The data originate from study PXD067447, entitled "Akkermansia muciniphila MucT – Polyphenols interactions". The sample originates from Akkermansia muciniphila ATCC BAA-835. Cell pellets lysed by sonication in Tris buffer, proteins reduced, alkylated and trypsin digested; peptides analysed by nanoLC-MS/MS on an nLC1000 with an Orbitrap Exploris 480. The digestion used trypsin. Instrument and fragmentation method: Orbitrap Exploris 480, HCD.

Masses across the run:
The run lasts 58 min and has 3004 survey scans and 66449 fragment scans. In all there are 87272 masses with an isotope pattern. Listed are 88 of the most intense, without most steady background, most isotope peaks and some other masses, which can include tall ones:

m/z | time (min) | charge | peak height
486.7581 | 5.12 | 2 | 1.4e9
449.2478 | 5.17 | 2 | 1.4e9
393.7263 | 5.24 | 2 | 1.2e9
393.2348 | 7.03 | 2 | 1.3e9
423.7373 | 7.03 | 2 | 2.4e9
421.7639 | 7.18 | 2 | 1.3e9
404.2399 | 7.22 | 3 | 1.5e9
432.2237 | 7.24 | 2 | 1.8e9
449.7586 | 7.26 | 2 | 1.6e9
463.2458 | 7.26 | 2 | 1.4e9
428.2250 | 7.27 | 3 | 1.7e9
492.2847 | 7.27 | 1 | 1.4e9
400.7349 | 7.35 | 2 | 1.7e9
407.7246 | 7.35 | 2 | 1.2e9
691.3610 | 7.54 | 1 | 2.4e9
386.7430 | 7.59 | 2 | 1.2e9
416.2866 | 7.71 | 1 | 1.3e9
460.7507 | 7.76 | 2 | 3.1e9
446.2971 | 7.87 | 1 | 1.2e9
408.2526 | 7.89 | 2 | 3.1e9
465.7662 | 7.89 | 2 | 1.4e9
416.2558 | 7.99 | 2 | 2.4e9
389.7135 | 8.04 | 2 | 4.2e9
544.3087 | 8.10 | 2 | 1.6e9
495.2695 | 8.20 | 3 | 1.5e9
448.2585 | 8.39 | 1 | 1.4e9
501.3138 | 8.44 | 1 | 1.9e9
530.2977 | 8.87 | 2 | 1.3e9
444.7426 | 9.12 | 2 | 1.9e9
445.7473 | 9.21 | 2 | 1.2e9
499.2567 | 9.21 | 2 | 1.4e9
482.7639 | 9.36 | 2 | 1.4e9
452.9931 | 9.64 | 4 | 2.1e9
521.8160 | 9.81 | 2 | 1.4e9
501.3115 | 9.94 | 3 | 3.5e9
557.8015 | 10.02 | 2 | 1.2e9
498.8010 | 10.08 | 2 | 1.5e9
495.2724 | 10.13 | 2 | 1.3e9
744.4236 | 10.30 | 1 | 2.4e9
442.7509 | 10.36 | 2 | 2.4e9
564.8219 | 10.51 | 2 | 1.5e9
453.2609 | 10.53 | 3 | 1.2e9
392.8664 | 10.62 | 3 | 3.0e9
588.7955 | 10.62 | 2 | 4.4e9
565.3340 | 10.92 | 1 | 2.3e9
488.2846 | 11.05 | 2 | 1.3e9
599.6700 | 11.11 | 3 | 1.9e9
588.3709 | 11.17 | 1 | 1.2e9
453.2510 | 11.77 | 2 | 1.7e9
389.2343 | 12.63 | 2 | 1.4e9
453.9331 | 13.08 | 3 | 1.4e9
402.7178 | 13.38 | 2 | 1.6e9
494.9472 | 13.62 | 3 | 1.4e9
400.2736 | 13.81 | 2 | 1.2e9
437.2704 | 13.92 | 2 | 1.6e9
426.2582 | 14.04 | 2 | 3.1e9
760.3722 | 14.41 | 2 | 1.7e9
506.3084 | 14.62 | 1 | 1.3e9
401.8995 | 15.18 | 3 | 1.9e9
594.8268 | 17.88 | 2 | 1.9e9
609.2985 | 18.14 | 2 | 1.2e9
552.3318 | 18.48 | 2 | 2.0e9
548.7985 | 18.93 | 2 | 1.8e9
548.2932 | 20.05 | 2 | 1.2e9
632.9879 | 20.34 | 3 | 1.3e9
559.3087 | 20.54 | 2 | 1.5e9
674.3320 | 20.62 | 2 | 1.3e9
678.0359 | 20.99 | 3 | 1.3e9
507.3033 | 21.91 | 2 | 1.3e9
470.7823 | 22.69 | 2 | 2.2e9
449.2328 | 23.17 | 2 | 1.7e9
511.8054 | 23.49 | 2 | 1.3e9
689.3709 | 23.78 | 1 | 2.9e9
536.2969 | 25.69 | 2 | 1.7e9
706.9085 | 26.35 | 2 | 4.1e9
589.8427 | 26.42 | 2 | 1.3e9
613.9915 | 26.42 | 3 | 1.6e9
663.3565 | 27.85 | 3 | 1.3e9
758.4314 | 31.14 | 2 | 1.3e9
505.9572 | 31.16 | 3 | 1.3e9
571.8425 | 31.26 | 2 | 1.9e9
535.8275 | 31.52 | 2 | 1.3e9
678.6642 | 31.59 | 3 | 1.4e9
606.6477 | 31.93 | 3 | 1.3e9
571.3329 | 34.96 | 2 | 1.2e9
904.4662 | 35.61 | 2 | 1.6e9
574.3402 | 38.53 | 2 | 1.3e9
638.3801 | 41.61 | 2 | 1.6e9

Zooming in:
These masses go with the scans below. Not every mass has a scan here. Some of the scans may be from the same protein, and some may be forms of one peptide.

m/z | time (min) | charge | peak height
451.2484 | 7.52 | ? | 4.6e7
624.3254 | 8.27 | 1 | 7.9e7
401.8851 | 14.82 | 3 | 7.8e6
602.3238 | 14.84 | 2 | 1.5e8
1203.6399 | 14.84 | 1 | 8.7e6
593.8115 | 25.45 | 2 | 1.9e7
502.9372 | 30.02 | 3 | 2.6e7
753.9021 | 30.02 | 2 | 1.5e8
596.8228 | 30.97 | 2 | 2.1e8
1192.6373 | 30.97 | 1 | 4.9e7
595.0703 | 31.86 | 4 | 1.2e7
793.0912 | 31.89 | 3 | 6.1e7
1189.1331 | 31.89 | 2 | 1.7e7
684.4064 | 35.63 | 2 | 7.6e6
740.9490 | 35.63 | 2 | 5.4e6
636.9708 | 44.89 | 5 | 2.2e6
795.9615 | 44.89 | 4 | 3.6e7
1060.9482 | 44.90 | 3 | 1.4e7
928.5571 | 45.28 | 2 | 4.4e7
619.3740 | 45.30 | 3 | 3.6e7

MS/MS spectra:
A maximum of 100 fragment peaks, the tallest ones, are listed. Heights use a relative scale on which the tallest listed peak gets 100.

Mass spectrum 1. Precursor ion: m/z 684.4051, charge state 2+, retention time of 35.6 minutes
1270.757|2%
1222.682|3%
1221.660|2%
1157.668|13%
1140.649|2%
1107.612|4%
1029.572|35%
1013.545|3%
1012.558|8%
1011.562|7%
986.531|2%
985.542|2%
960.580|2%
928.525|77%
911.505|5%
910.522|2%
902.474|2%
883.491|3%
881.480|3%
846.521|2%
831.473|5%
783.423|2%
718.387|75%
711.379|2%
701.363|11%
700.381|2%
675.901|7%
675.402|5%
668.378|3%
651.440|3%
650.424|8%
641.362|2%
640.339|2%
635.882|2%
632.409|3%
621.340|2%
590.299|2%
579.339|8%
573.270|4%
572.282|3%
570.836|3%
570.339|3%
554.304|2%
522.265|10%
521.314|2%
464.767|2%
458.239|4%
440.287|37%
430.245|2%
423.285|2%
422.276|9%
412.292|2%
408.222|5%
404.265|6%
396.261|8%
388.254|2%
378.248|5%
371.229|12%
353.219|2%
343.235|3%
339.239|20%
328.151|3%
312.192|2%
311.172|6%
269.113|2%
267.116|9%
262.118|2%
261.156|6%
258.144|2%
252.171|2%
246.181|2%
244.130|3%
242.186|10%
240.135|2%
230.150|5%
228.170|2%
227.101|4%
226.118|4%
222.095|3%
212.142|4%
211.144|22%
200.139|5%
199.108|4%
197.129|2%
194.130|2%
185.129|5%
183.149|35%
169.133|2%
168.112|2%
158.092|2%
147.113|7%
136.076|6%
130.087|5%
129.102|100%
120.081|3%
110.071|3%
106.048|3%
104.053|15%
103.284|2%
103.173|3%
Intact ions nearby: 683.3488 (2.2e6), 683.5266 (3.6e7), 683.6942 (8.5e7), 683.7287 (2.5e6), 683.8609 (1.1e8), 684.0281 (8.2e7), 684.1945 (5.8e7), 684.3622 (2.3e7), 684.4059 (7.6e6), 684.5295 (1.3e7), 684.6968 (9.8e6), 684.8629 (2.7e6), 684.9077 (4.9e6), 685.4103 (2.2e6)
Top candidate: PLKTPIPVNFNK (confidence 99%)
Identified fragments:
| m/z | ion |
|---|---|
| 120.081 | immonium F |
| 129.102 | y1-H2O |
| 130.087 | y1-NH3 |
| 147.113 | y1 |
| 169.133 | internal PV-CO |
| 183.149 | a2 |
| 197.129 | internal PV |
| 199.108 | internal TP |
| 211.144 | b2 |
| 230.150 | internal KT |
| 242.186 | internal LK |
| 244.130 | y2-NH3 |
| 261.156 | y2 |
| 262.118 | internal NF |
| 311.172 | internal PVN |
| 312.192 | internal TPI |
| 339.239 | b3 |
| 343.235 | internal LKT |
| 408.222 | y3 |
| 412.292 | a4 |
| 422.276 | b4-H2O |
| 440.287 | b4 |
| 458.239 | internal PVNF |
| 464.767 | y8^2 |
| 522.265 | y4 |
| 572.282 | internal PVNFN |
| 579.339 | y10^2 |
| 621.340 | y5 |
| 632.409 | b6-H2O |
| 635.882 | y11^2 |
| 650.424 | b6 |
| 668.378 | internal PIPVNF |
| 675.402 | precursor-H2O^2 |
| 675.901 | precursor-H2O^2 isotope |
| 701.363 | y6-NH3 |
| 718.387 | y6 |
| 831.473 | y7 |
| 911.505 | y8-NH3 |
| 928.525 | y8 |
| 960.580 | b9 |
| 1011.562 | y9-H2O |
| 1012.558 | y9-H2O isotope |
| 1029.572 | y9 |
| 1140.649 | y10-NH3 |
| 1157.668 | y10 |
| 1270.757 | y11 |

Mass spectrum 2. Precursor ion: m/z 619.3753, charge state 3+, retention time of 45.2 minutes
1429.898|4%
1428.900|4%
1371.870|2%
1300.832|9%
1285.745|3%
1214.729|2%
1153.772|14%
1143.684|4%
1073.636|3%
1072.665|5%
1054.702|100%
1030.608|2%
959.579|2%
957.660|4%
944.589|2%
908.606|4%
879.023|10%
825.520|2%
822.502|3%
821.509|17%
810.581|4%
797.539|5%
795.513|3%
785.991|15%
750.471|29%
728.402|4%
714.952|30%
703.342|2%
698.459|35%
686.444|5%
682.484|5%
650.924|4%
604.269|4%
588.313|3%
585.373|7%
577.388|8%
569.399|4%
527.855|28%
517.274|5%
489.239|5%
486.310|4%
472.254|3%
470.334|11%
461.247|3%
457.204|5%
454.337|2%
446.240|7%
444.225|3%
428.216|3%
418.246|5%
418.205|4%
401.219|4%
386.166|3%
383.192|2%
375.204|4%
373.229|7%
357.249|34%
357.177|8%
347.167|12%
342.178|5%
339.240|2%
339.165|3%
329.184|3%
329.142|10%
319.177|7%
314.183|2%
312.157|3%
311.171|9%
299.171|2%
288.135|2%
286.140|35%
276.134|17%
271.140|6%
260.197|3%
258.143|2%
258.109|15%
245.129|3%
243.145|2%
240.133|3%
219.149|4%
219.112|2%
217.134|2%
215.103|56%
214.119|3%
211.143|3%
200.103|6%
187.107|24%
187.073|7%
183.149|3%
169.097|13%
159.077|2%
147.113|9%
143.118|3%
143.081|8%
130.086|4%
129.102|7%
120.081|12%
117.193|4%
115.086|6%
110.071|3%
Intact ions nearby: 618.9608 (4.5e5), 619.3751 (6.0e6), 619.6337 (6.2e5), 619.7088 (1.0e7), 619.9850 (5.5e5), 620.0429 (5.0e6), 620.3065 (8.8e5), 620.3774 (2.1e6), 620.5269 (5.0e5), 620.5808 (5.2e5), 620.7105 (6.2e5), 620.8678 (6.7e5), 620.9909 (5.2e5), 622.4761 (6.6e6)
Top candidate: VDAAAGAFVPFKLVLPLK (confidence 99%)
Identified fragments:
| m/z | ion |
|---|---|
| 115.086 | internal AA-CO |
| 120.081 | immonium F |
| 129.102 | y1-H2O |
| 130.086 | y1-NH3 |
| 143.081 | internal AA |
| 147.113 | y1 |
| 159.077 | internal DA-CO |
| 183.149 | internal LP-CO |
| 187.073 | internal DA |
| 187.107 | a2 |
| 200.103 | internal AAG |
| 211.143 | internal LP |
| 214.119 | internal AAA |
| 215.103 | b2 |
| 217.134 | internal PF-CO |
| 219.112 | internal AF |
| 245.129 | internal PF |
| 258.109 | internal DAA |
| 258.143 | a3 |
| 260.197 | y2 |
| 271.140 | internal AAAG |
| 276.134 | internal GAF |
| 286.140 | b3 |
| 329.184 | a4 |
| 339.165 | b4-H2O |
| 339.240 | y3-H2O |
| 357.177 | b4 |
| 357.249 | y3 |
| 375.204 | internal GAFV |
| 428.216 | b5 |
| 454.337 | internal KLVL |
| 470.334 | y4 |
| 486.310 | internal PFKL |
| 527.855 | y9^2 |
| 569.399 | y5 |
| 577.388 | y10^2 |
| 585.373 | internal PFKLV |
| 650.924 | y11^2 |
| 682.484 | y6 |
| 686.444 | y12^2 |
| 698.459 | internal PFKLVL |
| 703.342 | b8 |
| 714.952 | y13^2 |
| 750.471 | y14^2 |
| 785.991 | y15^2 |
| 810.581 | y7 |
| 821.509 | y16^2 |
| 879.023 | y17^2 |
| 1054.702 | y9 |
| 1153.772 | y10 |
| 1300.832 | y11 |
| 1371.870 | y12 |
| 1428.900 | y13 |
| 1429.898 | y13 isotope |

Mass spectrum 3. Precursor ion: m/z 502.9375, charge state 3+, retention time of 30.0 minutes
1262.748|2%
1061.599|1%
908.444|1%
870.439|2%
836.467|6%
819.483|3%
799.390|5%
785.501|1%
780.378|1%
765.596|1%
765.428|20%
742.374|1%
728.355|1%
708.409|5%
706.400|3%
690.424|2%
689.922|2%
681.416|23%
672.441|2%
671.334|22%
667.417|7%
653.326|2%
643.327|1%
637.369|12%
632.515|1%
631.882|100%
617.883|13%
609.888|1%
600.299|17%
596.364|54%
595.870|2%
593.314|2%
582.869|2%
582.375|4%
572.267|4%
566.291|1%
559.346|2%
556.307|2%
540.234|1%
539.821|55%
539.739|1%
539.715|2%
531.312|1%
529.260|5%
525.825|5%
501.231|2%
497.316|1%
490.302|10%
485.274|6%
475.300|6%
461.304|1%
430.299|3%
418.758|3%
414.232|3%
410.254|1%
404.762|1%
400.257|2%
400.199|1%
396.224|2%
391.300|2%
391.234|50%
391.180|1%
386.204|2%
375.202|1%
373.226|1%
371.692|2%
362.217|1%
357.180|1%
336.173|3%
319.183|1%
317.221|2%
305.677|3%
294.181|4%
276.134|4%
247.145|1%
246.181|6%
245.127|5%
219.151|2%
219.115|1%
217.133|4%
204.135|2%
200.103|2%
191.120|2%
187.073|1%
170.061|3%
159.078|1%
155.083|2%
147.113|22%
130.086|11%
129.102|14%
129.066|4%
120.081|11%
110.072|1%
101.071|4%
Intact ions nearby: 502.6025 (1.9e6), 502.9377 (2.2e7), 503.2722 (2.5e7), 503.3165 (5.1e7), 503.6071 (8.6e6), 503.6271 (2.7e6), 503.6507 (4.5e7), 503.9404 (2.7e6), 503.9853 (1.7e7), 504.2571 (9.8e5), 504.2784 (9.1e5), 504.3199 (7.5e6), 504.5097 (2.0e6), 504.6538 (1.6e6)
Top candidate: DAKVDAAAGAFVPFK (confidence 99%)
Identified fragments:
| m/z | ion |
|---|---|
| 120.081 | immonium F |
| 129.102 | y1-H2O |
| 130.086 | y1-NH3 |
| 147.113 | y1 |
| 159.078 | a2 |
| 187.073 | b2 |
| 200.103 | internal AAG |
| 276.134 | internal GAF |
| 294.181 | y2 |
| 319.183 | y5^2 |
| 336.173 | b7^2 |
| 371.692 | b8^2 |
| 373.226 | y3-H2O |
| 375.202 | internal GAFV |
| 391.234 | y3 |
| 396.224 | b4-H2O |
| 400.199 | b9^2 |
| 414.232 | b4 |
| 490.302 | y4 |
| 529.260 | b5 |
| 600.299 | b6 |
| 637.369 | y5 |
| 653.326 | b7-H2O |
| 671.334 | b7 |
| 708.409 | y6 |
| 742.374 | b8 |
| 765.428 | y7 |
| 799.390 | b9 |
| 836.467 | y8 |
| 870.439 | b10 |

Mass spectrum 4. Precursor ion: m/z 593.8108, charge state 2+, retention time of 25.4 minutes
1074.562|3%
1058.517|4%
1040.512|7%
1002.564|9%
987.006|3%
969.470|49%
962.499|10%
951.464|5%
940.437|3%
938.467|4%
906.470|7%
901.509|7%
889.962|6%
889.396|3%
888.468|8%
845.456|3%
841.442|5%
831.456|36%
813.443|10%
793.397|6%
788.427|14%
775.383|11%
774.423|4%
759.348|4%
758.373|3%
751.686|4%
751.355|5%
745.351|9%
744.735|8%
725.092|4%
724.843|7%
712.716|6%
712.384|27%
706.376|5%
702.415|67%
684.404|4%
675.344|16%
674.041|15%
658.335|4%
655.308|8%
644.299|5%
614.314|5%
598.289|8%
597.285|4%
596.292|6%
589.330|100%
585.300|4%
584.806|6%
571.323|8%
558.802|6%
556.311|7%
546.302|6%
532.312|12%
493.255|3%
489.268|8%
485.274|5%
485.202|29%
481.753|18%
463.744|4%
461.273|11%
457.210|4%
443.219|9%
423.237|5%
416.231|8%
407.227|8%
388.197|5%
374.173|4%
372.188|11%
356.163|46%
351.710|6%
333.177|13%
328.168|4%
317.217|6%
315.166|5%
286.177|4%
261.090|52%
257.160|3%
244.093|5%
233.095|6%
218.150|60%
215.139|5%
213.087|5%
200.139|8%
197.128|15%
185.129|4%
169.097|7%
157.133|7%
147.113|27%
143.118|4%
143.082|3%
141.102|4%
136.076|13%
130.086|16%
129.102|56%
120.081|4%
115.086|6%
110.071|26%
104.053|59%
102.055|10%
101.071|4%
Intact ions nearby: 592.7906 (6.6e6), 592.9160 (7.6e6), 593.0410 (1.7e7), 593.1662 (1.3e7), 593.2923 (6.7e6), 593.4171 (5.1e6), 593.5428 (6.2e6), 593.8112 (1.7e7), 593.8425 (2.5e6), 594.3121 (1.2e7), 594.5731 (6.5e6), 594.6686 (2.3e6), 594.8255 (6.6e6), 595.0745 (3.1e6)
Top candidate: (pyro)-QIMELGAKDAK (confidence 99%)
Identified fragments:
| m/z | ion |
|---|---|
| 101.071 | immonium Q |
| 102.055 | immonium E |
| 104.053 | immonium M |
| 129.102 | y1-H2O |
| 130.086 | y1-NH3 |
| 147.113 | y1 |
| 197.128 | a2 |
| 200.139 | y2-H2O |
| 218.150 | y2 |
| 233.095 | internal ME-CO |
| 257.160 | internal GAK |
| 261.090 | internal ME |
| 315.166 | y3-H2O |
| 328.168 | a3 |
| 333.177 | y3 |
| 351.710 | y7^2 |
| 356.163 | b3 |
| 372.188 | internal GAKD |
| 374.173 | internal IME |
| 407.227 | y8-H2O^2 |
| 416.231 | y8^2 |
| 457.210 | a4 |
| 461.273 | y4 |
| 481.753 | y9^2 |
| 485.202 | b4 |
| 532.312 | y5 |
| 571.323 | y6-H2O |
| 584.806 | precursor-H2O^2 |
| 585.300 | precursor-NH3^2 |
| 589.330 | y6 |
| 598.289 | b5 |
| 655.308 | b6 |
| 684.404 | y7-H2O |
| 702.415 | y7 |
| 813.443 | y8-H2O |
| 831.456 | y8 |
| 951.464 | b9-H2O |
| 962.499 | y9 |
| 969.470 | b9 |
| 1040.512 | b10 |

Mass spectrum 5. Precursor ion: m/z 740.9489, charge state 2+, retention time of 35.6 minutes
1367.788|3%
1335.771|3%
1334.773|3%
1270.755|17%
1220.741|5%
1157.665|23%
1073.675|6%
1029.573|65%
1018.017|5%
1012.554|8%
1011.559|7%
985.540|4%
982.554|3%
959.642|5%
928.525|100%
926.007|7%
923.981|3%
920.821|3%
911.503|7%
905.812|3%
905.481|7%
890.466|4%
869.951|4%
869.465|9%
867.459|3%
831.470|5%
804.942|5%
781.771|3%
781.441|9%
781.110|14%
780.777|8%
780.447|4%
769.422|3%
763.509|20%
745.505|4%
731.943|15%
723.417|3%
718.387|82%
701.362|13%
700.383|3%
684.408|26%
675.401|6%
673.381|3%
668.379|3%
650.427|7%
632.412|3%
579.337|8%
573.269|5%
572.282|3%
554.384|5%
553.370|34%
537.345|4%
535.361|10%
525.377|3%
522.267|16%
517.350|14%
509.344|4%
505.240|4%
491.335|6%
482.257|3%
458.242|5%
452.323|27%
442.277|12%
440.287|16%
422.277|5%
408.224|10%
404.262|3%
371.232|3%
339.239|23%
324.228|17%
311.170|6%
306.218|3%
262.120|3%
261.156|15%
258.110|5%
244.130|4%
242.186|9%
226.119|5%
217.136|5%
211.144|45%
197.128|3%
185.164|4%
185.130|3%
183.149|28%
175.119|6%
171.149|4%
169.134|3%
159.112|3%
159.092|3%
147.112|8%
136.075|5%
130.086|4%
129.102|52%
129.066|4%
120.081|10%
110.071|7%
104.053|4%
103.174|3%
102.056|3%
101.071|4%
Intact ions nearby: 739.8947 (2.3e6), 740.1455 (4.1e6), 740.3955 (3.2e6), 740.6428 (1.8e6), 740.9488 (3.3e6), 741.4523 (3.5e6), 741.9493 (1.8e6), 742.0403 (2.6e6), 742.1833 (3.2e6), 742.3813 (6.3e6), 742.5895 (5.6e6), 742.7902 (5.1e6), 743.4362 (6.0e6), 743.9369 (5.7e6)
Against scan 1, this peptide measures about 113.09 Da heavier. The two peak together, so the shorter may have broken off the longer in the ion source. Shared peaks include scan 1's y4, y6, y7, y8, y9, y10, y10^2 and y11. Shifted by that mass: scan 1's b2 to 324.228 (b3 here), b3 to 452.323 (b4 here), b4 to 553.370 (b5 here), b6 to 763.509 (b7 here), b9 to 1073.675 (b10 here).
Top candidate: LPLKTPIPVNFNK (confidence 99%)
Identified fragments:
| m/z | ion |
|---|---|
| 120.081 | immonium F |
| 129.102 | y1-H2O |
| 130.086 | y1-NH3 |
| 147.112 | y1 |
| 169.134 | internal PV-CO |
| 183.149 | a2 |
| 197.128 | internal PV |
| 211.144 | b2 |
| 242.186 | internal LK |
| 244.130 | y2-NH3 |
| 261.156 | y2 |
| 262.120 | internal NF |
| 306.218 | b3-H2O |
| 311.170 | internal PVN |
| 324.228 | b3 |
| 339.239 | internal PLK |
| 408.224 | y3 |
| 440.287 | internal PLKT |
| 452.323 | b4 |
| 458.242 | internal PVNF |
| 505.240 | y4-NH3 |
| 522.267 | y4 |
| 525.377 | a5 |
| 535.361 | b5-H2O |
| 537.345 | b10^2 |
| 553.370 | b5 |
| 572.282 | internal PVNFN |
| 579.337 | y10^2 |
| 632.412 | b6-H2O |
| 650.427 | b6 |
| 668.379 | internal PIPVNF |
| 675.401 | y12-H2O^2 |
| 684.408 | y12^2 |
| 701.362 | y6-NH3 |
| 718.387 | y6 |
| 731.943 | precursor-H2O^2 |
| 745.505 | b7-H2O |
| 763.509 | b7 |
| 831.470 | y7 |
| 911.503 | y8-NH3 |
| 928.525 | y8 |
| 1011.559 | y9-H2O |
| 1012.554 | y9-NH3 |
| 1029.573 | y9 |
| 1073.675 | b10 |
| 1157.665 | y10 |
| 1220.741 | b11 |
| 1270.755 | y11 |
| 1334.773 | b12 |
| 1335.771 | b12 isotope |
| 1367.788 | y12 |

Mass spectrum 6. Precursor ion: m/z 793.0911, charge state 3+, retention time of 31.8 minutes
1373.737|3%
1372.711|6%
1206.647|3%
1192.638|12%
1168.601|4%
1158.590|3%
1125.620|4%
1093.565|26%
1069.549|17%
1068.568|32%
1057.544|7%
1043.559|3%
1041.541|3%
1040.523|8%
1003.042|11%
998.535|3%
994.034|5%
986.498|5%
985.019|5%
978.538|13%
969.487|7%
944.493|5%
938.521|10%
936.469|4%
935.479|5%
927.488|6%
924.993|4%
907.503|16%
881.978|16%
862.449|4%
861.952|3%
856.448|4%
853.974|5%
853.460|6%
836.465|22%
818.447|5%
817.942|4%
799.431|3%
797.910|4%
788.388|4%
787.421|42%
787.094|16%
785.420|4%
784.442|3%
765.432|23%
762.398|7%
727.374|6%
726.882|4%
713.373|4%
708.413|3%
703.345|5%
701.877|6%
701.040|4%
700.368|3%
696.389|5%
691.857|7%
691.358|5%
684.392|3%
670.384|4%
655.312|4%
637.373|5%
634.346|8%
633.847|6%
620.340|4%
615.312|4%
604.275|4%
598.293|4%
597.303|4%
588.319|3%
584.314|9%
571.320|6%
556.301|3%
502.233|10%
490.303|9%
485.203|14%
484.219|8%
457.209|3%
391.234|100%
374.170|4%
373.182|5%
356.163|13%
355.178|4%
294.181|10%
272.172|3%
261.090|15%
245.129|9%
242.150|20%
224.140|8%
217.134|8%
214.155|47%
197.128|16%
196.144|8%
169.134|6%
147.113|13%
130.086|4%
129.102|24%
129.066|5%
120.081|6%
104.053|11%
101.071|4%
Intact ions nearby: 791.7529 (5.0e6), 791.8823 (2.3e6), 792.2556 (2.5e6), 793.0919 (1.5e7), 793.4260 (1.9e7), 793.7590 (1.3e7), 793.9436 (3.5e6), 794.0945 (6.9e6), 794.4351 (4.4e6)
Relative to scan 3, this peptide measures about 870.46 Da heavier. Recurring here: scan 3's y1, y2, y3, y4, y5, y6, y7 and y8. Shifted by that mass: that scan's b2 to 1057.544 (b10 here).
Top candidate: QIMELGAKDAKVDAAAGAFVPFK (confidence 99%)
Identified fragments:
| m/z | ion |
|---|---|
| 101.071 | a1 |
| 104.053 | immonium M |
| 120.081 | immonium F |
| 129.066 | internal GA |
| 129.102 | y1-H2O |
| 130.086 | y1-NH3 |
| 147.113 | y1 |
| 169.134 | internal VP-CO |
| 197.128 | internal VP |
| 214.155 | a2 |
| 217.134 | internal PF-CO |
| 224.140 | b2-H2O |
| 242.150 | b2 |
| 245.129 | internal PF |
| 261.090 | internal ME |
| 294.181 | y2 |
| 355.178 | b3-H2O |
| 356.163 | b3-NH3 |
| 391.234 | y3 |
| 484.219 | b4-H2O |
| 485.203 | b4-NH3 |
| 490.303 | y4 |
| 502.233 | b4 |
| 584.314 | b11-H2O^2 |
| 597.303 | b5-H2O |
| 598.293 | b5-NH3 |
| 615.312 | b5 |
| 620.340 | y5-NH3 |
| 633.847 | b12-H2O^2 |
| 634.346 | b12-NH3^2 |
| 637.373 | y5 |
| 655.312 | b6-NH3 |
| 691.358 | b13-H2O^2 |
| 691.857 | b13-NH3^2 |
| 696.389 | y14^2 |
| 700.368 | b13^2 |
| 708.413 | y6 |
| 726.882 | b14-H2O^2 |
| 727.374 | b14-NH3^2 |
| 762.398 | b15-H2O^2 |
| 765.432 | y7 |
| 787.094 | precursor-H2O^3 |
| 787.421 | precursor-NH3^3 |
| 797.910 | b16-H2O^2 |
| 817.942 | y16^2 |
| 818.447 | y16^2 isotope |
| 836.465 | y8 |
| 853.460 | y17^2 |
| 861.952 | b18-H2O^2 |
| 862.449 | b18-NH3^2 |
| 881.978 | y18^2 |
| 907.503 | y9 |
| 935.479 | b19-H2O^2 |
| 938.521 | y19^2 |
| 944.493 | b19^2 |
| 978.538 | y10 |
| 985.019 | b20-H2O^2 |
| 986.498 | b9 |
| 994.034 | b20^2 |
| 1003.042 | y20^2 |
| 1040.523 | b10-NH3 |
| 1057.544 | b10 |
| 1068.568 | y21^2 |
| 1093.565 | y11 |
| 1168.601 | b11-NH3 |
| 1192.638 | y12 |

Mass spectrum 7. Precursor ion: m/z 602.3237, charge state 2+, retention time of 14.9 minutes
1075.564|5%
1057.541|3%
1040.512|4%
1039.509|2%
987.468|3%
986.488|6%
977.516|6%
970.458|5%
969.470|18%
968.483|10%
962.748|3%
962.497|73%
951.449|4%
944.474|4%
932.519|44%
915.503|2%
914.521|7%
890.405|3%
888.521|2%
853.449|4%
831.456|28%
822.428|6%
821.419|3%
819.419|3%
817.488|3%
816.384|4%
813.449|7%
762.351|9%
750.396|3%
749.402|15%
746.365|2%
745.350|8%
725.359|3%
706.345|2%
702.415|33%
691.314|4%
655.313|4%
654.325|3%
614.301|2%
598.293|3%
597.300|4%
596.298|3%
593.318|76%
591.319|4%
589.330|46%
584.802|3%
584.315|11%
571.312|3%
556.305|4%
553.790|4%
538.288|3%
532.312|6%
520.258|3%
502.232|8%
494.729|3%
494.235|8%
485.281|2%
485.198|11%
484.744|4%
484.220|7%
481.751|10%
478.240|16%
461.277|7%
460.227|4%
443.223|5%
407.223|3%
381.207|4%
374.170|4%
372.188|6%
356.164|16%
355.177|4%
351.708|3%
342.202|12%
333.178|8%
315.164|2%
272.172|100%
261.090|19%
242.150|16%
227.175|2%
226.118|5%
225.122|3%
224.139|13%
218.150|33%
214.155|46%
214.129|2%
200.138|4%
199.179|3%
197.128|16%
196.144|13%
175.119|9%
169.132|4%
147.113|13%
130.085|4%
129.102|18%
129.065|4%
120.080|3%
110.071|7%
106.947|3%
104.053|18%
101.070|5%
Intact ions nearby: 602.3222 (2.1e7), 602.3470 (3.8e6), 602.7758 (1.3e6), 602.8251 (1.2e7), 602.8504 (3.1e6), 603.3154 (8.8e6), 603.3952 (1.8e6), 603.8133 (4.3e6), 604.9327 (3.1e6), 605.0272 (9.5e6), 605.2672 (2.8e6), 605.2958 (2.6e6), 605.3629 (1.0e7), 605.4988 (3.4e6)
Compared with scan 4, the neutral mass is about 17.03 Da heavier. Recurring here: that scan's y4, y5, y6, y7, y7^2, y8, y9 and y9^2. Shifted by that mass: that scan's b4 to 502.232, b9 to 986.488, b10 to 1057.541.
Top candidate: QIMELGAKDAK (confidence 99%)
Identified fragments:
| m/z | ion |
|---|---|
| 101.070 | a1 |
| 104.053 | immonium M |
| 129.065 | internal GA |
| 129.102 | y1-H2O |
| 130.085 | y1-NH3 |
| 147.113 | y1 |
| 200.138 | y2-H2O |
| 214.155 | a2 |
| 218.150 | y2 |
| 224.139 | b2-H2O |
| 225.122 | b2-NH3 |
| 242.150 | b2 |
| 261.090 | internal ME |
| 315.164 | y3-H2O |
| 333.178 | y3 |
| 351.708 | y7^2 |
| 355.177 | b3-H2O |
| 356.164 | b3-NH3 |
| 372.188 | internal GAKD |
| 407.223 | y8-H2O^2 |
| 461.277 | y4 |
| 481.751 | y9^2 |
| 484.220 | b4-H2O |
| 484.744 | b9-H2O^2 |
| 502.232 | b4 |
| 520.258 | b10-H2O^2 |
| 532.312 | y5 |
| 538.288 | y10^2 |
| 571.312 | y6-H2O |
| 589.330 | y6 |
| 593.318 | precursor-H2O^2 |
| 597.300 | b5-H2O |
| 598.293 | b5-NH3 |
| 654.325 | b6-H2O |
| 655.313 | b6-NH3 |
| 702.415 | y7 |
| 725.359 | b7-H2O |
| 813.449 | y8-H2O |
| 831.456 | y8 |
| 853.449 | b8-H2O |
| 962.497 | y9 |
| 968.483 | b9-H2O |
| 969.470 | b9-NH3 |
| 986.488 | b9 |
| 1040.512 | b10-NH3 |
| 1057.541 | b10 |
Apparently also in the isolation window: ILDLPHKDPR [z=2] - y1 175.119, b2 227.175, y2 272.172, b3 342.202, y6 749.402, b7 817.488, b8 932.519, y8 977.516

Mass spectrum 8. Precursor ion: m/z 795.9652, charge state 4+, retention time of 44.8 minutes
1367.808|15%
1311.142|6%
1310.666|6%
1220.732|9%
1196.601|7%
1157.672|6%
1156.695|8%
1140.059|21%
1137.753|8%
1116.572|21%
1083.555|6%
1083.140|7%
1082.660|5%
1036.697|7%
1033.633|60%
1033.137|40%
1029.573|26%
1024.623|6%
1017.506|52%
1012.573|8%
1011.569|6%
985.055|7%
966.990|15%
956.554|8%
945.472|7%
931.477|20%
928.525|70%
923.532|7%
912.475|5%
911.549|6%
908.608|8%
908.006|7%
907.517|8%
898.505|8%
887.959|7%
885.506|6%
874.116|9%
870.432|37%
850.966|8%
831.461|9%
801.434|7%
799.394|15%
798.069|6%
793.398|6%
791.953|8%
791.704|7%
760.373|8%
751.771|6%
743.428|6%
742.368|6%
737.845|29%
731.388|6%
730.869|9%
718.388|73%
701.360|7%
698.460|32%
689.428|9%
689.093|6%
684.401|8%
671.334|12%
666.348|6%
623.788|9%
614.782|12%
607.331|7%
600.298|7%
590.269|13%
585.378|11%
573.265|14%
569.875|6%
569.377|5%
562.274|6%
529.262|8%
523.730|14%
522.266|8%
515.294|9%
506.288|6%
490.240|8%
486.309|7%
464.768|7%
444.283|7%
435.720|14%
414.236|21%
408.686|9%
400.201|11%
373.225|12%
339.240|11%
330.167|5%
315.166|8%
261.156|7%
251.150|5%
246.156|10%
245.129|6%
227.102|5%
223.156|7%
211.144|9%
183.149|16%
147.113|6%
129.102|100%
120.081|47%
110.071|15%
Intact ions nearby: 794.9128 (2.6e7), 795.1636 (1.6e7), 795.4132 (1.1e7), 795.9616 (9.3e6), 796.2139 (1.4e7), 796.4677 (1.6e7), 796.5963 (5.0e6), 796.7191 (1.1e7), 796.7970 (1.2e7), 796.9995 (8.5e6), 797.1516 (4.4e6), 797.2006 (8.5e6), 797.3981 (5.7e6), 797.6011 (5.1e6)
Compared with scan 3, this peptide measures about 1674.04 Da heavier. Shared peaks include scan 3's b5, b6, b7, b8, b9, b9^2, b10 and y1.
Top candidate: DAKVDAAAGAFVPFKLVLPLKTPIPVNFNK (confidence 90%)
Identified fragments:
| m/z | ion |
|---|---|
| 120.081 | immonium F |
| 129.102 | y1-H2O |
| 147.113 | y1 |
| 183.149 | internal LP-CO |
| 211.144 | internal LP |
| 245.129 | internal PF |
| 261.156 | y2 |
| 315.166 | b3 |
| 339.240 | internal PLK |
| 373.225 | internal PFK |
| 400.201 | b9^2 |
| 414.236 | b4 |
| 435.720 | b10^2 |
| 464.768 | y8^2 |
| 486.309 | internal PFKL |
| 506.288 | y9-H2O^2 |
| 515.294 | y9^2 |
| 522.266 | y4 |
| 529.262 | b5 |
| 585.378 | internal PFKLV |
| 600.298 | b6 |
| 671.334 | b7 |
| 684.401 | y12^2 |
| 689.093 | y18^3 |
| 689.428 | y18^3 isotope |
| 698.460 | internal PFKLVL |
| 701.360 | y6-NH3 |
| 718.388 | y6 |
| 742.368 | b8 |
| 751.771 | b22^3 |
| 791.704 | precursor-NH3^4 |
| 791.953 | precursor-NH3^4 isotope |
| 799.394 | b9 |
| 801.434 | b16^2 |
| 831.461 | y7 |
| 850.966 | b17^2 |
| 870.432 | b10 |
| 898.505 | b18-H2O^2 |
| 907.517 | b18^2 |
| 928.525 | y8 |
| 1011.569 | y9-H2O |
| 1012.573 | b20^2 |
| 1017.506 | b11 |
| 1024.623 | y18-NH3^2 |
| 1029.573 | y9 |
| 1033.137 | y18^2 |
| 1033.633 | y18^2 isotope |
| 1082.660 | y19^2 |
| 1116.572 | b12 |
| 1157.672 | y10 |
| 1196.601 | b13-NH3 |
| 1367.808 | y12 |

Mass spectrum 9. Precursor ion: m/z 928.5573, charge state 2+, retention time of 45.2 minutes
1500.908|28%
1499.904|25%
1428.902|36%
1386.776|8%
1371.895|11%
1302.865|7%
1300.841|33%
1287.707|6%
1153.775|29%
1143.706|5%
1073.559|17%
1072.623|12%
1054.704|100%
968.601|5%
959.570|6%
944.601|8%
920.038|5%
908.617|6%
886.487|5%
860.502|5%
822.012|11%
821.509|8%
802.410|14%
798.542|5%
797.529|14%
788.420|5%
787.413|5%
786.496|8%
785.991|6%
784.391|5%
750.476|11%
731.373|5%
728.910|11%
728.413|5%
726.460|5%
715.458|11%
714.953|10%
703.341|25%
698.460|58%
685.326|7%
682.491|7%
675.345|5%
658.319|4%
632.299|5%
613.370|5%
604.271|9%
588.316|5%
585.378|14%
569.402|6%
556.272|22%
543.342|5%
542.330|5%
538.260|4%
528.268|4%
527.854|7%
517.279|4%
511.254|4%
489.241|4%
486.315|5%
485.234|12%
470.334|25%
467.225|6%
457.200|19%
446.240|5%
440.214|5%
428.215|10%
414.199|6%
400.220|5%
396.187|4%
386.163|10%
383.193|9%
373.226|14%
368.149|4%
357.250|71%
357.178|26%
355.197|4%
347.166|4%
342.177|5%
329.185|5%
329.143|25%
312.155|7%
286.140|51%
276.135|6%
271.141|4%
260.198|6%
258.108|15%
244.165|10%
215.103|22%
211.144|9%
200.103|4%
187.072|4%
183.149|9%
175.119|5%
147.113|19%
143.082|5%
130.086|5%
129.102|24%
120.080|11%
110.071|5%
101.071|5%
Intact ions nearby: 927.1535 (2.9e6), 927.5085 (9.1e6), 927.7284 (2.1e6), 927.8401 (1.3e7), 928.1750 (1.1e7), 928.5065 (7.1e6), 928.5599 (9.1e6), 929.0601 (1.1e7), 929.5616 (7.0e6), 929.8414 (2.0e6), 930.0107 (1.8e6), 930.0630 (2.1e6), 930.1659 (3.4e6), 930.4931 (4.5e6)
The same neutral mass as scan 2, in a different charge state and at about the same time. The peaks in common include that scan's y9^2, y10, y11, y13, y13^2, y14^2, y15^2 and y16^2.
Top candidate: VDAAAGAFVPFKLVLPLK (confidence 99%)
Identified fragments:
| m/z | ion |
|---|---|
| 120.080 | immonium F |
| 129.102 | y1-H2O |
| 130.086 | y1-NH3 |
| 143.082 | internal AA |
| 147.113 | y1 |
| 183.149 | internal LP-CO |
| 187.072 | internal DA |
| 200.103 | internal AAG |
| 211.144 | internal LP |
| 215.103 | b2 |
| 258.108 | internal DAA |
| 260.198 | y2 |
| 271.141 | internal AAAG |
| 276.135 | internal GAF |
| 286.140 | b3 |
| 329.143 | internal DAAA |
| 329.185 | a4 |
| 357.178 | b4 |
| 357.250 | y3 |
| 373.226 | internal PFK |
| 400.220 | a5 |
| 428.215 | b5 |
| 467.225 | b6-H2O |
| 470.334 | y4 |
| 485.234 | b6 |
| 527.854 | y9^2 |
| 538.260 | b7-H2O |
| 556.272 | b7 |
| 569.402 | y5 |
| 585.378 | internal PFKLV |
| 675.345 | a8 |
| 682.491 | y6 |
| 685.326 | b8-H2O |
| 698.460 | internal PFKLVL |
| 703.341 | b8 |
| 714.953 | y13^2 |
| 715.458 | y13^2 isotope |
| 750.476 | y14^2 |
| 785.991 | y15^2 |
| 786.496 | y15^2 isotope |
| 802.410 | b9 |
| 821.509 | y16^2 |
| 822.012 | y16^2 isotope |
| 920.038 | precursor-NH3^2 |
| 1054.704 | y9 |
| 1153.775 | y10 |
| 1287.707 | b13 |
| 1300.841 | y11 |
| 1386.776 | b14 |
| 1428.902 | y13 |

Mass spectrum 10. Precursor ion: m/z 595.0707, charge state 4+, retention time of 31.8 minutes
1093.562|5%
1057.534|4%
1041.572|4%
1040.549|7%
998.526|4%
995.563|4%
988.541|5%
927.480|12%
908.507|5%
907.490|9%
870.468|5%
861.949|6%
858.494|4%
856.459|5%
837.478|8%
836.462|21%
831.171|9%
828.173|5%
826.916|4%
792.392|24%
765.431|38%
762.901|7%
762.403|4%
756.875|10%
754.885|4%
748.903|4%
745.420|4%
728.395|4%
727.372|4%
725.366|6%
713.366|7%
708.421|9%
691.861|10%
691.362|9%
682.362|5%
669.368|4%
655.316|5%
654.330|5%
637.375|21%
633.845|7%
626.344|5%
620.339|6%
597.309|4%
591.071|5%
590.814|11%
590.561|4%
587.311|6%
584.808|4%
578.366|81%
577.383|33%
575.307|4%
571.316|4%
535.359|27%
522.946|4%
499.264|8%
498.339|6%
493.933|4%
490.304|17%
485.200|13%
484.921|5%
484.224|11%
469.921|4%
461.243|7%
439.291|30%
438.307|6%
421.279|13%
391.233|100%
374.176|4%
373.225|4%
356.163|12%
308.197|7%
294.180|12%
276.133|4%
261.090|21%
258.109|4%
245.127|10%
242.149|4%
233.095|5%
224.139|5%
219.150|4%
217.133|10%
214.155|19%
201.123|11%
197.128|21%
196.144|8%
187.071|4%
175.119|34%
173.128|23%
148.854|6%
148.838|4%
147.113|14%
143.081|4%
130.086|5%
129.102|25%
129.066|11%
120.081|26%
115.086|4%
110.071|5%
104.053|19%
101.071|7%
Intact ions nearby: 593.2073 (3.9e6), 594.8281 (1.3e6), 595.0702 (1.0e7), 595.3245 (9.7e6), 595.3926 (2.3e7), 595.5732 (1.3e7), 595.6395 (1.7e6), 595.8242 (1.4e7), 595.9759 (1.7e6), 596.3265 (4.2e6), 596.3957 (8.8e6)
The same neutral mass as scan 6, in a different charge state and at about the same time. Recurring here: scan 6's y3, y4, y5, y6, y7, y8, y9 and y11.
Top candidate: QIMELGAKDAKVDAAAGAFVPFK (confidence 99%)
Identified fragments:
| m/z | ion |
|---|---|
| 101.071 | a1 |
| 104.053 | immonium M |
| 115.086 | internal AA-CO |
| 120.081 | immonium F |
| 129.066 | internal GA |
| 129.102 | y1-H2O |
| 130.086 | y1-NH3 |
| 143.081 | internal AA |
| 147.113 | y1 |
| 187.071 | internal DA |
| 197.128 | internal VP |
| 214.155 | a2 |
| 217.133 | internal PF-CO |
| 224.139 | b2-H2O |
| 233.095 | internal ME-CO |
| 242.149 | b2 |
| 245.127 | internal PF |
| 258.109 | internal DAA |
| 261.090 | internal ME |
| 276.133 | internal GAF |
| 294.180 | y2 |
| 356.163 | b3-NH3 |
| 373.225 | y3-H2O |
| 374.176 | internal IME |
| 391.233 | y3 |
| 484.224 | b4-H2O |
| 485.200 | b4-NH3 |
| 490.304 | y4 |
| 584.808 | b11-NH3^2 |
| 590.561 | precursor-H2O^4 |
| 590.814 | precursor-NH3^4 |
| 597.309 | b5-H2O |
| 620.339 | y5-NH3 |
| 633.845 | b12-H2O^2 |
| 637.375 | y5 |
| 654.330 | b6-H2O |
| 655.316 | b6-NH3 |
| 691.362 | b13-H2O^2 |
| 691.861 | b13-NH3^2 |
| 708.421 | y6 |
| 725.366 | b7-H2O |
| 727.372 | b14-NH3^2 |
| 762.403 | b15-H2O^2 |
| 762.901 | b15-NH3^2 |
| 765.431 | y7 |
| 826.916 | b17-NH3^2 |
| 836.462 | y8 |
| 861.949 | b18-H2O^2 |
| 907.490 | y9 |
| 1057.534 | b10 |
| 1093.562 | y11 |

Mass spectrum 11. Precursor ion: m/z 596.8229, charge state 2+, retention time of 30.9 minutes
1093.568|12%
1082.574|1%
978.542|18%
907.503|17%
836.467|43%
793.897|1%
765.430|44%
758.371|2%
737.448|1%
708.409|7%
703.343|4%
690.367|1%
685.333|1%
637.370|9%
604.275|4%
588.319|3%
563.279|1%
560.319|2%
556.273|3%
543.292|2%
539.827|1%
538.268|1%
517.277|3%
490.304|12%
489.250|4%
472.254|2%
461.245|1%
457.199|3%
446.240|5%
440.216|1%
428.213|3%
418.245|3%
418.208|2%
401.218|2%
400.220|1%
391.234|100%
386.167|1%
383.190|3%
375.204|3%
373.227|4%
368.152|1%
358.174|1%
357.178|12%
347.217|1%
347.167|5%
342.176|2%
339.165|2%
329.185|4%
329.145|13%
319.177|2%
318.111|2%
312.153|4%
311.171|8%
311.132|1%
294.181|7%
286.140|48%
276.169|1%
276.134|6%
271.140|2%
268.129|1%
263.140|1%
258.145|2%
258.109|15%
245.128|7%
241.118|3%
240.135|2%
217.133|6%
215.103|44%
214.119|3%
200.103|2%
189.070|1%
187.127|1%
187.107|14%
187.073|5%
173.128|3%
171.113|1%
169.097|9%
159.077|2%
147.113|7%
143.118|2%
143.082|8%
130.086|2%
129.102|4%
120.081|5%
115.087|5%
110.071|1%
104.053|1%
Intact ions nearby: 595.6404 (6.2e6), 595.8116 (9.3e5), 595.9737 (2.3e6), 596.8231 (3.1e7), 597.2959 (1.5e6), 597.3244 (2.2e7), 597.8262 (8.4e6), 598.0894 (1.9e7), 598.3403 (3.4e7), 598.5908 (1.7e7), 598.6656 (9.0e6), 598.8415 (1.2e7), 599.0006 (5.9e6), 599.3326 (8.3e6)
Against scan 3, this peptide measures about 314.16 Da lighter. The peaks in common include that scan's y1, y2, y3, y4, y5, y6, y7 and y8. Shifted by that mass: that scan's b5 to 215.103 (b2 here), b6 to 286.140 (b3 here), b7 to 357.178 (b4 here), b8 to 428.213 (b5 here), b10 to 556.273 (b7 here).
Top candidate: VDAAAGAFVPFK (confidence 99%)
Identified fragments:
| m/z | ion |
|---|---|
| 115.087 | internal AA-CO |
| 120.081 | immonium F |
| 129.102 | y1-H2O |
| 130.086 | y1-NH3 |
| 143.082 | internal AA |
| 147.113 | y1 |
| 159.077 | internal DA-CO |
| 187.073 | internal DA |
| 187.107 | a2 |
| 200.103 | internal AAG |
| 214.119 | internal AAA |
| 215.103 | b2 |
| 217.133 | internal PF-CO |
| 245.128 | internal PF |
| 258.109 | internal DAA |
| 258.145 | a3 |
| 268.129 | b3-H2O |
| 271.140 | internal AAAG |
| 276.134 | internal GAF |
| 276.169 | y2-H2O |
| 286.140 | b3 |
| 294.181 | y2 |
| 329.145 | internal DAAA |
| 329.185 | a4 |
| 339.165 | b4-H2O |
| 357.178 | b4 |
| 375.204 | internal GAFV |
| 391.234 | y3 |
| 400.220 | a5 |
| 428.213 | b5 |
| 490.304 | y4 |
| 556.273 | b7 |
| 637.370 | y5 |
| 685.333 | b8-H2O |
| 703.343 | b8 |
| 708.409 | y6 |
| 765.430 | y7 |
| 836.467 | y8 |
| 907.503 | y9 |
| 978.542 | y10 |
| 1093.568 | y11 |

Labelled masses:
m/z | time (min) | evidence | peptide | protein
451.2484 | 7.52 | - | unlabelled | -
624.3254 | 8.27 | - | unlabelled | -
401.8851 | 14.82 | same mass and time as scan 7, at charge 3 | QIMELGAKDAK | Cell division protein FtsA (B2UR42)
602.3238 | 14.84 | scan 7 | QIMELGAKDAK | Cell division protein FtsA (B2UR42)
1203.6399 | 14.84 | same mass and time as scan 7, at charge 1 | QIMELGAKDAK | Cell division protein FtsA (B2UR42)
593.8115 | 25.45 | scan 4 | (pyro)-QIMELGAKDAK | Cell division protein FtsA (B2UR42)
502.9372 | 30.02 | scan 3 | DAKVDAAAGAFVPFK | Cell division protein FtsA (B2UR42)
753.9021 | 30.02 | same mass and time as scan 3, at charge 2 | DAKVDAAAGAFVPFK | Cell division protein FtsA (B2UR42)
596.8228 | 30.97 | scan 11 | VDAAAGAFVPFK | Cell division protein FtsA (B2UR42)
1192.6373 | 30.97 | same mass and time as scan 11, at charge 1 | VDAAAGAFVPFK | Cell division protein FtsA (B2UR42)
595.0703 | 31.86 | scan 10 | QIMELGAKDAKVDAAAGAFVPFK | Cell division protein FtsA (B2UR42)
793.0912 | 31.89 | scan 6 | QIMELGAKDAKVDAAAGAFVPFK | Cell division protein FtsA (B2UR42)
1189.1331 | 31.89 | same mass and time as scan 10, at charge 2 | QIMELGAKDAKVDAAAGAFVPFK | Cell division protein FtsA (B2UR42)
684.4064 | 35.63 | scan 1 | PLKTPIPVNFNK | Cell division protein FtsA (B2UR42)
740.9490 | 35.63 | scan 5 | LPLKTPIPVNFNK | Cell division protein FtsA (B2UR42)
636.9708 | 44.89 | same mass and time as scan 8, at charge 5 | DAKVDAAAGAFVPFKLVLPLKTPIPVNFNK | Cell division protein FtsA (B2UR42)
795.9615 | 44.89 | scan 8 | DAKVDAAAGAFVPFKLVLPLKTPIPVNFNK | Cell division protein FtsA (B2UR42)
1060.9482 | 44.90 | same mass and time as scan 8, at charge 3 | DAKVDAAAGAFVPFKLVLPLKTPIPVNFNK | Cell division protein FtsA (B2UR42)
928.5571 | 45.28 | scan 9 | VDAAAGAFVPFKLVLPLK | Cell division protein FtsA (B2UR42)
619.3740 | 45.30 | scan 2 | VDAAAGAFVPFKLVLPLK | Cell division protein FtsA (B2UR42)

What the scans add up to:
- Scans 1, 2, 3, 4, 5, 6, 7, 8, 9, 10 and 11: 8 peptides of Cell division protein FtsA (Amuc_1101, B2UR42). These scans cover residues 557-594 of its 594 residues.